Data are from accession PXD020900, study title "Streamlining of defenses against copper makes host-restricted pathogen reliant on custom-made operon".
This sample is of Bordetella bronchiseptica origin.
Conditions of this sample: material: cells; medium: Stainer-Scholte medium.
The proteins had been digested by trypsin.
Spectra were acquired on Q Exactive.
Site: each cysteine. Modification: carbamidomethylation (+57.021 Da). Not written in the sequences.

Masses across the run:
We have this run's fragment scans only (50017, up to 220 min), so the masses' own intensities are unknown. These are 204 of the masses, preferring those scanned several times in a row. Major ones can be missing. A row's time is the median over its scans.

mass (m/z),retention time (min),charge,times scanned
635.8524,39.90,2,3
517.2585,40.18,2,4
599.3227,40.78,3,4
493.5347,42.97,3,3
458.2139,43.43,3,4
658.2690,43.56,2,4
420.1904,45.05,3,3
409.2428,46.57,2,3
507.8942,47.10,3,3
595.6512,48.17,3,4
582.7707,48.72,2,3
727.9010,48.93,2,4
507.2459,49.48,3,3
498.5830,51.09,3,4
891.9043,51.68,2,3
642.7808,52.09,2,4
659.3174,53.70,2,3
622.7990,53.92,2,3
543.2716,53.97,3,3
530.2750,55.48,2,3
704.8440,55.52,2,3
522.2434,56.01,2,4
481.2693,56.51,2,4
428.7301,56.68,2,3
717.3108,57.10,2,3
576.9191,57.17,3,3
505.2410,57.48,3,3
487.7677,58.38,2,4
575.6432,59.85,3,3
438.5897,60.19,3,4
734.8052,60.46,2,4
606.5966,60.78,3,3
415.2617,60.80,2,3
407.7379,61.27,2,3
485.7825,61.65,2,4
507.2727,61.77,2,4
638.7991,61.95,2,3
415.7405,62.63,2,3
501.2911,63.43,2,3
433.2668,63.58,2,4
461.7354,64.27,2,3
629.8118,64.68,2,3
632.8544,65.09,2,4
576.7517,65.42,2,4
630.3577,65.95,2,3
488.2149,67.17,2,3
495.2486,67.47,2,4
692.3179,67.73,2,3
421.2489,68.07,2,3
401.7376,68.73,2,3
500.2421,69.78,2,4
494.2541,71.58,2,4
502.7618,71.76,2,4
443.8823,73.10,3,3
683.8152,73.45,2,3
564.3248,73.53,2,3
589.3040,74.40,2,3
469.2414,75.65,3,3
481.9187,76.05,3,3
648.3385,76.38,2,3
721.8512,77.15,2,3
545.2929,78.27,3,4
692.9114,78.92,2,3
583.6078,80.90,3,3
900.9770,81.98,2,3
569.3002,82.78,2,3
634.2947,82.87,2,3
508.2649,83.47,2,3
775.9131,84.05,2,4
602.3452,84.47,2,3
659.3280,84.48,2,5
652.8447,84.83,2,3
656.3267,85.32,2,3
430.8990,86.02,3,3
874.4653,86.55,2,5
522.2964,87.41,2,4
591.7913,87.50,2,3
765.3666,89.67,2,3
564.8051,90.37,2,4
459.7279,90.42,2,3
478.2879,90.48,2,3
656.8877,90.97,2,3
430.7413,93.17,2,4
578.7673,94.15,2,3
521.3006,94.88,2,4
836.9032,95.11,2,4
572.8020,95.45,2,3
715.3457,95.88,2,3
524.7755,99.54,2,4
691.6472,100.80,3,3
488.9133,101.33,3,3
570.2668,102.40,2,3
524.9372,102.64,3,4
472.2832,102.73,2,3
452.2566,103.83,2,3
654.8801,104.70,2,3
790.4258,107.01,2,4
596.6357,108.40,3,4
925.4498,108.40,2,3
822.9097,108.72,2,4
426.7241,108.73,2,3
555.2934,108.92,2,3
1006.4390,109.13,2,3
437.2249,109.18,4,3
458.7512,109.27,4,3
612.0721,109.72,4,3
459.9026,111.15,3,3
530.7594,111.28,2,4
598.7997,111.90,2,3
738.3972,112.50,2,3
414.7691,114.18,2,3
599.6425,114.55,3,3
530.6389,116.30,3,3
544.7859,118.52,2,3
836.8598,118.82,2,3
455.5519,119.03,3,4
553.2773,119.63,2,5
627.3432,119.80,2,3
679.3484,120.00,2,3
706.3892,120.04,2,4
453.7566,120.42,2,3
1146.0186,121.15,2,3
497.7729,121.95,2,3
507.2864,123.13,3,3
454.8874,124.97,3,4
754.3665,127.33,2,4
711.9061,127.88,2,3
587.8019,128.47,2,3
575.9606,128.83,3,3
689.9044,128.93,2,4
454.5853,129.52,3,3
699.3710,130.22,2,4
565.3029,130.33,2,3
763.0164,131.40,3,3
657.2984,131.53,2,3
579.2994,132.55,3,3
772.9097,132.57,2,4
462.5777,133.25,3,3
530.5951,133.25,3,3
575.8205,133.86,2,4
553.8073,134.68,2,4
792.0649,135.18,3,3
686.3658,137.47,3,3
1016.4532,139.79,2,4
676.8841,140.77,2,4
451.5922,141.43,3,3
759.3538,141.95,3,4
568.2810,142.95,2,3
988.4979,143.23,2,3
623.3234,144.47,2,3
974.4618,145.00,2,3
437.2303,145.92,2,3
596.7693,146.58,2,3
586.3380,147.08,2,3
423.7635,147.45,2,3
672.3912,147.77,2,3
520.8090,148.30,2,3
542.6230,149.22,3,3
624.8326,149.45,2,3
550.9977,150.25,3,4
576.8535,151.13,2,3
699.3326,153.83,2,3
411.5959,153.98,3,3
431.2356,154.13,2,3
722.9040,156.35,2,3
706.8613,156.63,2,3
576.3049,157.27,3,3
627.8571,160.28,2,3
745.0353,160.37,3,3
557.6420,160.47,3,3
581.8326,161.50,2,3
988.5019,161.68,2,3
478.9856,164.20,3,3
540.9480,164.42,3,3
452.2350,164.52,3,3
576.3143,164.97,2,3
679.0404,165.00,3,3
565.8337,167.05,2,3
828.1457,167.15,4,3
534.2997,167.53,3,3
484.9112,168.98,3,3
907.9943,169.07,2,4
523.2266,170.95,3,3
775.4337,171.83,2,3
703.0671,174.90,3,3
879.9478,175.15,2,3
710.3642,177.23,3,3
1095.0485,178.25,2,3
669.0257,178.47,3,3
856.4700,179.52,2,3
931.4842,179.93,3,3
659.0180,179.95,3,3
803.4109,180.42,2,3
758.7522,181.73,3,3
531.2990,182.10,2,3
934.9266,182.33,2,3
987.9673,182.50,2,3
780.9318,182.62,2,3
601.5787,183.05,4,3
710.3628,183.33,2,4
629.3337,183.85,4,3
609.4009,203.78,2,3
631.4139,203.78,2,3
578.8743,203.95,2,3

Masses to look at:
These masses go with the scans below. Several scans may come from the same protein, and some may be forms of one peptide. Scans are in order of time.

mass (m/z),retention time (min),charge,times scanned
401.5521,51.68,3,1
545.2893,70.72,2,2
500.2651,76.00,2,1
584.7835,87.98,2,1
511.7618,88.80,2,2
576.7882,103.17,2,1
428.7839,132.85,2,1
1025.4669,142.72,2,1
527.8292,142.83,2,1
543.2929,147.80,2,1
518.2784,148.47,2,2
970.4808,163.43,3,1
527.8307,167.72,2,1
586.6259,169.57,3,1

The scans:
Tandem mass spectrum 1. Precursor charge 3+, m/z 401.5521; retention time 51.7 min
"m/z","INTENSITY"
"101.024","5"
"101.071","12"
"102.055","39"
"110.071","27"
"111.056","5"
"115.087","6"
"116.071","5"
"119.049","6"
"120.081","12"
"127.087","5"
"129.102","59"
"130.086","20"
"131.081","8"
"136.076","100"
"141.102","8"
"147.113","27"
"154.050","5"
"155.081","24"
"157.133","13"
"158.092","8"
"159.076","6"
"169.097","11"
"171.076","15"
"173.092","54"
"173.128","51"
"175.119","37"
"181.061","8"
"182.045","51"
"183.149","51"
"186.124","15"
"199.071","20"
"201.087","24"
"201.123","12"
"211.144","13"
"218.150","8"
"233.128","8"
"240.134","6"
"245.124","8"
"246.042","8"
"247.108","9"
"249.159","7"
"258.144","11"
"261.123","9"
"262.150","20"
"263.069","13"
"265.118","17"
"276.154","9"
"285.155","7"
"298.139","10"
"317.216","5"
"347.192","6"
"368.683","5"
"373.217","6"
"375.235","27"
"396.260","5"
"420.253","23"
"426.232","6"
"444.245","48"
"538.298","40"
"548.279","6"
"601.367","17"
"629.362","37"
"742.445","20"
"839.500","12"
Annotated peaks: 147.113 y1; 276.154 y2; 347.192 y3; 444.245 y4; 629.362 y6; 742.445 y7; 839.500 y8; 420.253 y8++; 201.087 b2; 129.102 y1-H2O; 130.086 y1-NH3; 258.144 y2-H2O; 426.232 y4-H2O; 173.092 a2; 298.139 int. PAE; 396.260 int. PIGK; 102.055 Imm-E; 136.076 Imm-Y
Best match: AEYPIGKPAEK
How sure: near certain
Protein: Fe2+ transport protein (L490_3413, A0ABR4RE91)

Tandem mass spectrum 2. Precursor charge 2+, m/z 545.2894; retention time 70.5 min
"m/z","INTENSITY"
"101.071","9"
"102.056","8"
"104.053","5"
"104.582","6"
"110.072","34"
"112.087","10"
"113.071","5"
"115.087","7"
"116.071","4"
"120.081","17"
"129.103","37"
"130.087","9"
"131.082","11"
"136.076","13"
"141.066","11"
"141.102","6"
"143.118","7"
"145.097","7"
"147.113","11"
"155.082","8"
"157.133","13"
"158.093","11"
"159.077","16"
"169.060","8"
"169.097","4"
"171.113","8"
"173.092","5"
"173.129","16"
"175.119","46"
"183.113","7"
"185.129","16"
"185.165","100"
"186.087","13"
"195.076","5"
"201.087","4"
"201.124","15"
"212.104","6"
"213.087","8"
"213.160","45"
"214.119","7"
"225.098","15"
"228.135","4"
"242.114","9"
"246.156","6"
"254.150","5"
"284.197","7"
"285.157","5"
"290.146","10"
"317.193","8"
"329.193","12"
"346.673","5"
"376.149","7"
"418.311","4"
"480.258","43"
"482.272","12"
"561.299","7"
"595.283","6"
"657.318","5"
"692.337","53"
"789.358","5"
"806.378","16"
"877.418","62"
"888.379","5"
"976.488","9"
Annotated peaks: 175.119 y1; 246.156 y2; 317.193 y3; 480.258 y4; 595.283 y5; 692.337 y6; 346.673 y6++; 806.378 y7; 877.418 y8; 976.488 y9; 213.160 b2; 284.197 b3; 158.093 y1-NH3; 789.358 y7-NH3; 185.165 a2; 143.118 int. VA-CO; 171.113 int. VA; 186.087 int. AN; 212.104 int. NP; 213.087 int. PD; 285.157 int. VAN; 376.149 int. PDY; 112.087 Imm-R-NH3; 136.076 Imm-Y
Best match: IVANPDYAAR
How sure: near certain
Protein: Tripartite tricarboxylate transporter family receptor (L490_4630, A0ABR4RJV5)

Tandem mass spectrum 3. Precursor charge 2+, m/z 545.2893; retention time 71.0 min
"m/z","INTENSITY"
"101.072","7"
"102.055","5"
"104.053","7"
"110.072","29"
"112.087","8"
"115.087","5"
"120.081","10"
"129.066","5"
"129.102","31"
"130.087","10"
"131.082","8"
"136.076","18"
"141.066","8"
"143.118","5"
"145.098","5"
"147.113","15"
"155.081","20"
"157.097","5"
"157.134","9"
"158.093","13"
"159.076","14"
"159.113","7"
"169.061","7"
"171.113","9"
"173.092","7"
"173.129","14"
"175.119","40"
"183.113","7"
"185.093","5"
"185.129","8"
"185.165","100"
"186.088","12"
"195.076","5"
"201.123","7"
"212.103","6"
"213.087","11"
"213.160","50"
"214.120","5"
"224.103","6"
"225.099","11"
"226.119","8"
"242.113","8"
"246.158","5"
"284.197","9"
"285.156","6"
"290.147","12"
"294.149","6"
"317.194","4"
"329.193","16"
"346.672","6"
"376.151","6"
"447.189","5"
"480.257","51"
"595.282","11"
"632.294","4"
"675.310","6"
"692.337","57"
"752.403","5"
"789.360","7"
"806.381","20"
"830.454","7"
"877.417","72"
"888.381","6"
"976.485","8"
The same precursor as scan 2. The peaks in common include that scan's y3, y4, y5, y6, y6++, y7, y8 and y9.
Annotated peaks: 175.119 y1; 246.158 y2; 317.194 y3; 480.257 y4; 595.282 y5; 692.337 y6; 346.672 y6++; 806.381 y7; 877.417 y8; 976.485 y9; 213.160 b2; 284.197 b3; 158.093 y1-NH3; 675.310 y6-NH3; 789.360 y7-NH3; 185.165 a2; 143.118 int. VA-CO; 171.113 int. VA; 185.093 int. PD-CO; 186.088 int. AN; 212.103 int. NP; 213.087 int. PD; 285.156 int. VAN; 376.151 int. PDY; 447.189 int. PDYA; 112.087 Imm-R-NH3; 136.076 Imm-Y
Best match: IVANPDYAAR
How sure: near certain
Protein: Tripartite tricarboxylate transporter family receptor (L490_4630, A0ABR4RJV5)

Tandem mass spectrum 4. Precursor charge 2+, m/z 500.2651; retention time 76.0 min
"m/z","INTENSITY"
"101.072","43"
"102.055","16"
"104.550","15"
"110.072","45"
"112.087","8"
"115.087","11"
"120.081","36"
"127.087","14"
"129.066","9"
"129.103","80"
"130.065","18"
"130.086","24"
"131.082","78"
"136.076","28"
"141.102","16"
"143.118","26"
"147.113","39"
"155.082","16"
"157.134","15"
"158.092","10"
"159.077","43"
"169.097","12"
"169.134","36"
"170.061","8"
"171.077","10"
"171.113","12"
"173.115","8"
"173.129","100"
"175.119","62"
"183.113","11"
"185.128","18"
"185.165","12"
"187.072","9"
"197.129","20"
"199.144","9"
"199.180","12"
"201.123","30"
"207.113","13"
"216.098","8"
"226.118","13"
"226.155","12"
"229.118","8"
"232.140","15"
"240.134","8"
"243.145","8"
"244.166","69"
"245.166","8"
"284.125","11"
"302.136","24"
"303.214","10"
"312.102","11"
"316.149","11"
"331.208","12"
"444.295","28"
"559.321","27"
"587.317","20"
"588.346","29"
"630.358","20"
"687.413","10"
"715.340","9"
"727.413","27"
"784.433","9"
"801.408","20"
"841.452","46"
Annotated peaks: 175.119 y1; 232.140 y2; 331.208 y3; 444.295 y4; 559.321 y5; 630.358 y6; 727.413 y7; 784.433 y8; 841.452 y9; 159.077 b2; 216.098 b3; 158.092 y1-NH3; 131.082 a2; 226.118 int. GPA; 284.125 int. PAD; 112.087 Imm-R-NH3
Best match: SAGGPADIVGR
How sure: near certain
Protein: Tripartite tricarboxylate transporter family receptor (L490_4630, A0ABR4RJV5)

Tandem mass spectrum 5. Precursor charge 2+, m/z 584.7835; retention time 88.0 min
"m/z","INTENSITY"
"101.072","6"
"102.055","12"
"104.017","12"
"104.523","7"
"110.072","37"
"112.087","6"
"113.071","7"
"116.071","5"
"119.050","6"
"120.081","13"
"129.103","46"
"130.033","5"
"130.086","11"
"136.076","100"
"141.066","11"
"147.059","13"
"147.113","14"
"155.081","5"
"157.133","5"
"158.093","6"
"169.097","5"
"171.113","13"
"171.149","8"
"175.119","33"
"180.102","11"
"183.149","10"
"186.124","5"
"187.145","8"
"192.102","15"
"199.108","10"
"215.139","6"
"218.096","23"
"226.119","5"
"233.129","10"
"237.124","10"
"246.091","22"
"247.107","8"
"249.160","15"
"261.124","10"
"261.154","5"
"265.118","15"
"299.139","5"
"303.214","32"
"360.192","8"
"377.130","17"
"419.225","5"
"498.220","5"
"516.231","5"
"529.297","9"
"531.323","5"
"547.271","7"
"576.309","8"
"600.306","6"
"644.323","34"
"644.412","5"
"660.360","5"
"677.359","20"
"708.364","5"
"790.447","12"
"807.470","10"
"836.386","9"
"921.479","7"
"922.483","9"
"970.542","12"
Annotated peaks: 147.113 y1; 547.271 y5; 644.323 y6; 265.118 b2; 129.103 y1-H2O; 130.086 y1-NH3; 247.107 b2-H2O; 360.192 b3-H2O; 237.124 a2; 498.220 int. PPTSD; 136.076 Imm-Y
Best match: YTIM[Oxidation]PPTSDK
How sure: very likely
Protein: Fe2+ transport protein (L490_3413, A0ABR4RE91)
Apparently also in the isolation window: TPYYLIDKR (2+), giving 175.119 y1; 199.108 b2; 303.214 y2; 531.323 y4; 644.412 y5; 807.470 y6; 970.542 y7

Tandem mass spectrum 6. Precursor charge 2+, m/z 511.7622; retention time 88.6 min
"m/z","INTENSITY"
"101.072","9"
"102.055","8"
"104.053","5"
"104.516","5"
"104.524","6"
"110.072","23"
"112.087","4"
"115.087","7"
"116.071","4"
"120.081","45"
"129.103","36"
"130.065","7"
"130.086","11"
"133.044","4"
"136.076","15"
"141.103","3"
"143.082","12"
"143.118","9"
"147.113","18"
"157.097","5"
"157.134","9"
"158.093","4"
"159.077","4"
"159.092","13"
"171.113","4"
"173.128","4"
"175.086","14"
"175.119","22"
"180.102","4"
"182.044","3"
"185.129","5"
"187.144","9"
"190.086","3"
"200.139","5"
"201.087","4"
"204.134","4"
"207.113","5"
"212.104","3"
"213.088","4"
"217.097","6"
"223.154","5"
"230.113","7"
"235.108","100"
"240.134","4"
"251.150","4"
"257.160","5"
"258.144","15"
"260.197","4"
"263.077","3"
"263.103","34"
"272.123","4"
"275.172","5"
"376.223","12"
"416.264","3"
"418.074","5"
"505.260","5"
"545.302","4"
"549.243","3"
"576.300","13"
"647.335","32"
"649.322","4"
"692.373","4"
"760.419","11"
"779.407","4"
Annotated peaks: 147.113 y1; 275.172 y2; 376.223 y3; 505.260 y4; 576.300 y5; 647.335 y6; 760.419 y7; 263.103 b2; 129.103 y1-H2O; 130.086 y1-NH3; 257.160 y2-H2O; 258.144 y2-NH3; 235.108 a2; 115.087 int. AA-CO; 143.082 int. AA; 157.134 int. IA-CO; 185.129 int. IA; 201.087 int. AE; 212.104 int. TQ-H2O; 230.113 int. TQ; 272.123 int. AAE; 101.072 Imm-Q; 102.055 Imm-E; 120.081 Imm-F
Best match: DFIAAETQK
How sure: near certain
Protein: Tripartite tricarboxylate transporter family receptor (L490_4630, A0ABR4RJV5)

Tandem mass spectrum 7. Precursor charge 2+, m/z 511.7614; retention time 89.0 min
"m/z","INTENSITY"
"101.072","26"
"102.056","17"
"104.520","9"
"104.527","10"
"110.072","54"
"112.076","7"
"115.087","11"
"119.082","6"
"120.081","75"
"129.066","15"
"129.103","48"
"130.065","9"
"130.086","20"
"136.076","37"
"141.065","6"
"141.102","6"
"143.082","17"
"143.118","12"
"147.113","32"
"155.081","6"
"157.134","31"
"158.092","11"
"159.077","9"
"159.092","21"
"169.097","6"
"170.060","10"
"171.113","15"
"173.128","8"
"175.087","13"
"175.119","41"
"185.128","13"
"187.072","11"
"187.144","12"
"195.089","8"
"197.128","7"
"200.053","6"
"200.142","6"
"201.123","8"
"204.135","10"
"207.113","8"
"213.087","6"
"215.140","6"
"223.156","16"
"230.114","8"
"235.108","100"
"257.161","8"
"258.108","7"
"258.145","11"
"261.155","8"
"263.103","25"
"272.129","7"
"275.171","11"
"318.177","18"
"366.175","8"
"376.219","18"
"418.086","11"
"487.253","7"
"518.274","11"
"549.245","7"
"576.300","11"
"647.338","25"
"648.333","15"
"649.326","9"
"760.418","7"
The same precursor as scan 6 and at about the same time. Recurring here: that scan's b2, y1, y2, y3, y5, y6 and y7.
Annotated peaks: 147.113 y1; 275.171 y2; 376.219 y3; 576.300 y5; 647.338 y6; 760.418 y7; 263.103 b2; 129.103 y1-H2O; 130.086 y1-NH3; 257.161 y2-H2O; 258.145 y2-NH3; 487.253 y4-H2O; 235.108 a2; 101.072 Imm-Q; 102.056 Imm-E; 120.081 Imm-F
Best match: DFIAAETQK
How sure: near certain
Protein: Tripartite tricarboxylate transporter family receptor (L490_4630, A0ABR4RJV5)

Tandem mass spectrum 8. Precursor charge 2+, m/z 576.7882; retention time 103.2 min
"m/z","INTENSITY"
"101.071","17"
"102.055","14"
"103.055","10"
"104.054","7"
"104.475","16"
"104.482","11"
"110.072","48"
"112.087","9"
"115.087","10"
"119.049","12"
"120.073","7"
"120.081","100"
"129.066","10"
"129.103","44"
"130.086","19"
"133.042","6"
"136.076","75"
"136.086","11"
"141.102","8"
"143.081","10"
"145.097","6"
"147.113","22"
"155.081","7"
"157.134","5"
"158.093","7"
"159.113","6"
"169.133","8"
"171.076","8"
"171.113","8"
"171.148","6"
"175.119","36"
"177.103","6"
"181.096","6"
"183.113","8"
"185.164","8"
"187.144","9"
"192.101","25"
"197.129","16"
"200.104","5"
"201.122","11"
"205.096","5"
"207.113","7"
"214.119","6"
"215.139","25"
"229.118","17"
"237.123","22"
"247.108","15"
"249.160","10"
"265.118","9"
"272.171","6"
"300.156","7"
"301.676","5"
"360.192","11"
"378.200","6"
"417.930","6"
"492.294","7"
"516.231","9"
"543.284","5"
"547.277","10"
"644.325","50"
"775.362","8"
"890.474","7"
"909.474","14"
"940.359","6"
Compared with scan 5, the neutral mass is about 15.99 Da lighter. The peaks in common include that scan's b2, y1, y5 and y6.
Annotated peaks: 147.113 y1; 547.277 y5; 644.325 y6; 775.362 y7; 265.118 b2; 378.200 b3; 129.103 y1-H2O; 130.086 y1-NH3; 247.108 b2-H2O; 360.192 b3-H2O; 237.123 a2; 104.054 Imm-M; 136.076 Imm-Y
Best match: YTIMPPTSDK
How sure: very likely
Protein: Fe2+ transport protein (L490_3413, A0ABR4RE91)

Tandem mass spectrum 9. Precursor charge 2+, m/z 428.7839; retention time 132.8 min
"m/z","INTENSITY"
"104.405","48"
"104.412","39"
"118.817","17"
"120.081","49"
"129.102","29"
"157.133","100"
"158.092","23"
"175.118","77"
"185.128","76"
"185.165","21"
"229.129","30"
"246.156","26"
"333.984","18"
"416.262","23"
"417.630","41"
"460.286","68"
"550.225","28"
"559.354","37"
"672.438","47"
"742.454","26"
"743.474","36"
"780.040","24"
Annotated peaks: 175.118 y1; 246.156 y2; 460.286 y4; 559.354 y5; 672.438 y6; 743.474 y7; 185.128 b2; 158.092 y1-NH3; 229.129 y2-NH3; 157.133 a2
Best match: IALVTLAR
How sure: near certain
Protein: Transporter, DASS family (L490_4347, A0ABR4RLN5)

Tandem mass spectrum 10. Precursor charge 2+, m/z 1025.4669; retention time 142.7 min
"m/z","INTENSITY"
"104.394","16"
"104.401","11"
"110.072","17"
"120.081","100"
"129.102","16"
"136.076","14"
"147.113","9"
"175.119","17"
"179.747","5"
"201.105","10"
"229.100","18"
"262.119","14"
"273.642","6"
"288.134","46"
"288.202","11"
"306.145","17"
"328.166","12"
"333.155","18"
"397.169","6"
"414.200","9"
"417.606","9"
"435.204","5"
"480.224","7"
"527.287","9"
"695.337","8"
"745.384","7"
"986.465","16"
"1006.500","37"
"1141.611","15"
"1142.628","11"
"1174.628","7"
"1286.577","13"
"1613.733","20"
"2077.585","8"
Annotated peaks: 147.113 y1; 695.337 y6; 986.465 y9; 1286.577 y12; 1613.733 y15; 306.145 b3; 129.102 y1-H2O; 288.134 b3-H2O; 201.105 int. MP-CO; 229.100 int. MP; 328.166 int. PMV; 110.072 Imm-H; 120.081 Imm-F; 136.076 Imm-Y
Best match: GTFMPMVANDGPHYGDNVK
How sure: very likely
Protein: Fe2+ transport protein (L490_3413, A0ABR4RE91)

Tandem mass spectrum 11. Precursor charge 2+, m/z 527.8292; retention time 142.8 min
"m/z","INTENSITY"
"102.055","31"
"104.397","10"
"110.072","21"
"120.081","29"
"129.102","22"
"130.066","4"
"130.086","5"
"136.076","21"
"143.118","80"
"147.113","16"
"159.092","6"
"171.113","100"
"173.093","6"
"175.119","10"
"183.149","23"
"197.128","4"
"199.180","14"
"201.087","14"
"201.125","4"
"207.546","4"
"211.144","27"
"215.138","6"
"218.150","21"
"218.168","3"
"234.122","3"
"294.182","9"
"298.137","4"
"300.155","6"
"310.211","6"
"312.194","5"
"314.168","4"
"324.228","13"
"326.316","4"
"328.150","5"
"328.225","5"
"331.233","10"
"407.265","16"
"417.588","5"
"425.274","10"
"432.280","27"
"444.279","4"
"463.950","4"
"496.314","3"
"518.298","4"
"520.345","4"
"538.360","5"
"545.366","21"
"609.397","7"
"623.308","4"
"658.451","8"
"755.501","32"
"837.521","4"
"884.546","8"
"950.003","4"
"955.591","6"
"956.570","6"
Annotated peaks: 147.113 y1; 218.150 y2; 331.233 y3; 201.125 b2; 837.521 b8; 129.102 y1-H2O; 130.086 y1-NH3; 102.055 Imm-E
Best match: TVPELIALAK
How sure: very likely
Protein: Tripartite tricarboxylate transporter family receptor (L490_4630, A0ABR4RJV5)

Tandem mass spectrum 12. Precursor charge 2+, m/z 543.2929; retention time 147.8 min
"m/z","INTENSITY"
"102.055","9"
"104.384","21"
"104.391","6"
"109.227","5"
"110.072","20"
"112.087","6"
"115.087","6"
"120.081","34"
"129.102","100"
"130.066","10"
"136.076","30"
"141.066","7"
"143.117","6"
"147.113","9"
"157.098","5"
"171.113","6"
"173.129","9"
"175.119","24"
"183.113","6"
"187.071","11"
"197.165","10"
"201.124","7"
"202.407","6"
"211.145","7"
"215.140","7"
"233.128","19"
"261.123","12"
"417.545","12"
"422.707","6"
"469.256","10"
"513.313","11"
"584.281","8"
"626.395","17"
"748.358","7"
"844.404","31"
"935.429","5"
Annotated peaks: 175.119 y1; 469.256 y3; 584.281 y4; 844.404 y6; 422.707 y6++; 112.087 Imm-R-NH3; 120.081 Imm-F; 136.076 Imm-Y
Best match: KLPYDFFR
How sure: near certain
Protein: Tripartite tricarboxylate transporter family receptor (L490_4630, A0ABR4RJV5)

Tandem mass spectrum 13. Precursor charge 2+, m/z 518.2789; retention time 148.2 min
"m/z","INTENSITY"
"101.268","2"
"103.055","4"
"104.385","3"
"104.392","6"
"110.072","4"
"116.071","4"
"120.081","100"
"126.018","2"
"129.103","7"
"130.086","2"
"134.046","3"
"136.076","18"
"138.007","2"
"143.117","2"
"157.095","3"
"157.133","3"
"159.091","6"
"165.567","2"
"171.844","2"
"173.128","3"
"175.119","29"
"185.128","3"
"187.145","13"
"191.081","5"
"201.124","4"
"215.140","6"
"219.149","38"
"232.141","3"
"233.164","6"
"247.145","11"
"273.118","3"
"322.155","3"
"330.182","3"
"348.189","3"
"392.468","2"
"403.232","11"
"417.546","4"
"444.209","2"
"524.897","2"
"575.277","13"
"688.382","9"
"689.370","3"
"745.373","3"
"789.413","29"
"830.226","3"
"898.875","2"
Annotated peaks: 175.119 y1; 403.232 y3; 575.277 y5; 789.413 y7; 247.145 b2; 348.189 b3; 273.118 y2-NH3; 330.182 b3-H2O; 219.149 a2; 173.128 int. VT-CO; 187.145 int. TL-CO; 201.124 int. VT; 215.140 int. TL; 120.081 Imm-F
Best match: FVTLGDLDR
How sure: near certain
Protein: Nucleotidyltransferase domain protein (L490_0967, A0ABR4RB99)

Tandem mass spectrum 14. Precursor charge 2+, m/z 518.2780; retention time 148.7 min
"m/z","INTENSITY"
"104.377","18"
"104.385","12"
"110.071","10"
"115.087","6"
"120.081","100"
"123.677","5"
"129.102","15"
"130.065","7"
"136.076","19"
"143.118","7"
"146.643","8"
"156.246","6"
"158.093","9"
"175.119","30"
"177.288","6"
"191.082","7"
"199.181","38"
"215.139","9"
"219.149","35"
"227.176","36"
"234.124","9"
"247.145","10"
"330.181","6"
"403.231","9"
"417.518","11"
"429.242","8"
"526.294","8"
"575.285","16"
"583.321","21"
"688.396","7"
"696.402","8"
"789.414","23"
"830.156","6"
The same precursor as scan 13. Shared peaks include scan 13's b2, y1, y3, y5 and y7.
Annotated peaks: 175.119 y1; 403.231 y3; 575.285 y5; 789.414 y7; 247.145 b2; 158.093 y1-NH3; 330.181 b3-H2O; 219.149 a2; 215.139 int. TL; 120.081 Imm-F
Best match: FVTLGDLDR
How sure: near certain
Protein: Nucleotidyltransferase domain protein (L490_0967, A0ABR4RB99)

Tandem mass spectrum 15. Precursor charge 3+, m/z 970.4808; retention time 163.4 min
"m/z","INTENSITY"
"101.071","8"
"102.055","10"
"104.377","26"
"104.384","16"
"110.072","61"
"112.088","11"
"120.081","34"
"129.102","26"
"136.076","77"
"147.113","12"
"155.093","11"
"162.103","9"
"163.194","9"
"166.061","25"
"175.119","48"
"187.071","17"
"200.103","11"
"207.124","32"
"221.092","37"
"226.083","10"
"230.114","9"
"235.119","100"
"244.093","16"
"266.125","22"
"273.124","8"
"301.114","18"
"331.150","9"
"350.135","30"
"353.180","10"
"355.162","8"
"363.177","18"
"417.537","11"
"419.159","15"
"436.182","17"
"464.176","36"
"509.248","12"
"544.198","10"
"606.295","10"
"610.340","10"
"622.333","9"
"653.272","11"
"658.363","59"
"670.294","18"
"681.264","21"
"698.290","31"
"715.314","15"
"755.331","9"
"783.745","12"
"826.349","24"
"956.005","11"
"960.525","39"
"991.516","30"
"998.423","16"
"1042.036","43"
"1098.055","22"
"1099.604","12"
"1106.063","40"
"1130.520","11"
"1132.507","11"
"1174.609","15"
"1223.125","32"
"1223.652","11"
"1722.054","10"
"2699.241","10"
Annotated peaks: -
Best match: no reliable match
Seems to contain ions of: YGENPHQTAAFYVDAQRPAGLLGNYR (3+), giving 175.119 y1; 221.092 b2; 350.135 b3; 464.176 b4; 509.248 y4; 622.333 y5; 698.290 b6; 826.349 b7; 960.525 y9

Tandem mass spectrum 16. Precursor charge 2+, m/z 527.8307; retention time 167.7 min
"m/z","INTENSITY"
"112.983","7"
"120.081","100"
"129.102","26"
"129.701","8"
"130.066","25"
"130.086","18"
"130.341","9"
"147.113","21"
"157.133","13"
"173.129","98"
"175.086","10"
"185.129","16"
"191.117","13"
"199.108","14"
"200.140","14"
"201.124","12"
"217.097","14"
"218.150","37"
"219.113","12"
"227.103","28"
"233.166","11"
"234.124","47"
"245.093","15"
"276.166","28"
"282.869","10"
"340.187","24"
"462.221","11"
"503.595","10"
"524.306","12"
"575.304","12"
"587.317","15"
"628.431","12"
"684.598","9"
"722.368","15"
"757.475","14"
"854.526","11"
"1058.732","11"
The same precursor as scan 11, but 25 min later. Recurring here: scan 11's b2, y1 and y2.
Annotated peaks: 147.113 y1; 218.150 y2; 628.431 y6; 757.475 y7; 854.526 y8; 201.124 b2; 129.102 y1-H2O; 130.086 y1-NH3; 200.140 y2-H2O; 173.129 a2; 340.187 int. PEL; 524.306 int. PELIA
Best match: TVPELIALAK
How sure: near certain
Protein: Tripartite tricarboxylate transporter family receptor (L490_4630, A0ABR4RJV5)

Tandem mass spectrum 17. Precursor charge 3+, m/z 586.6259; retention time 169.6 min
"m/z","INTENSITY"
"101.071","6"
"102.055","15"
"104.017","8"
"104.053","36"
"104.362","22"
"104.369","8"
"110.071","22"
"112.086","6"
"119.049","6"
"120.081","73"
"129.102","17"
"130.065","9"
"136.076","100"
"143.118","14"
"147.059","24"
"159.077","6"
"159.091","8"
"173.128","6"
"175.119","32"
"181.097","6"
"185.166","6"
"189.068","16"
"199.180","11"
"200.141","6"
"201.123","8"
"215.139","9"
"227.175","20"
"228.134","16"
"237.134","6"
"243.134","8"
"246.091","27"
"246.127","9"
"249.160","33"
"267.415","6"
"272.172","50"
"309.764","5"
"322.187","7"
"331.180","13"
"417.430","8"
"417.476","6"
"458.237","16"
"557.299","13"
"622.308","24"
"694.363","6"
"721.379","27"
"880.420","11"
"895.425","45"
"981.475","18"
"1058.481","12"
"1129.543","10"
Annotated peaks: 175.119 y1; 272.172 y2; 458.237 y4; 557.299 y5; 694.363 y6; 880.420 y8; 981.475 y9; 189.068 b2; 246.091 b3; 228.134 int. GGL; 102.055 Imm-E; 104.053 Imm-M; 110.071 Imm-H; 112.086 Imm-R-NH3; 120.081 Imm-F
Best match: MGGLLSAFTGEHVGEPR
How sure: near certain
Protein: Nucleotidyltransferase domain protein (L490_0967, A0ABR4RB99)

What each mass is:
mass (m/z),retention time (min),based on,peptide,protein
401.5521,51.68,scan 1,AEYPIGKPAEK,Fe2+ transport protein (A0ABR4RE91)
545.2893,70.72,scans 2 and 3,IVANPDYAAR,Tripartite tricarboxylate transporter family receptor (A0ABR4RJV5)
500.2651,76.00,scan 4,SAGGPADIVGR,Tripartite tricarboxylate transporter family receptor (A0ABR4RJV5)
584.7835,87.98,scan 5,YTIM[Oxidation]PPTSDK,Fe2+ transport protein (A0ABR4RE91)
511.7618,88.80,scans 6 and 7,DFIAAETQK,Tripartite tricarboxylate transporter family receptor (A0ABR4RJV5)
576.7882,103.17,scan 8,YTIMPPTSDK,Fe2+ transport protein (A0ABR4RE91)
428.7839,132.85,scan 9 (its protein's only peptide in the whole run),IALVTLAR,"Transporter, DASS family (A0ABR4RLN5) (rests on one peptide)"
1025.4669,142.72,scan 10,GTFMPMVANDGPHYGDNVK,Fe2+ transport protein (A0ABR4RE91)
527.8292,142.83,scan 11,TVPELIALAK,Tripartite tricarboxylate transporter family receptor (A0ABR4RJV5)
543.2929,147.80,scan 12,KLPYDFFR,Tripartite tricarboxylate transporter family receptor (A0ABR4RJV5)
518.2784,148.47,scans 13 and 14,FVTLGDLDR,Nucleotidyltransferase domain protein (A0ABR4RB99)
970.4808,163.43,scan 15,not assigned,-
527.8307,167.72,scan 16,TVPELIALAK,Tripartite tricarboxylate transporter family receptor (A0ABR4RJV5)
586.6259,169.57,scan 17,MGGLLSAFTGEHVGEPR,Nucleotidyltransferase domain protein (A0ABR4RB99)

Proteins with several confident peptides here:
- Scans 1, 5, 8 and 10: 3 peptides of Fe2+ transport protein (L490_3413, A0ABR4RE91). These scans cover residues 21-31, 102-120 and 131-140 of its 178 residues.
- Scans 2, 3, 4, 6, 7, 11, 12 and 16: 5 peptides of Tripartite tricarboxylate transporter family receptor (L490_4630, A0ABR4RJV5). These scans cover residues 54-64, 122-129, 154-163, 291-300 and 318-326 of its 339 residues.
- Scans 13, 14 and 17: 2 peptides of Nucleotidyltransferase domain protein (L490_0967, A0ABR4RB99). These scans cover residues 71-87 and 104-112 of its 264 residues.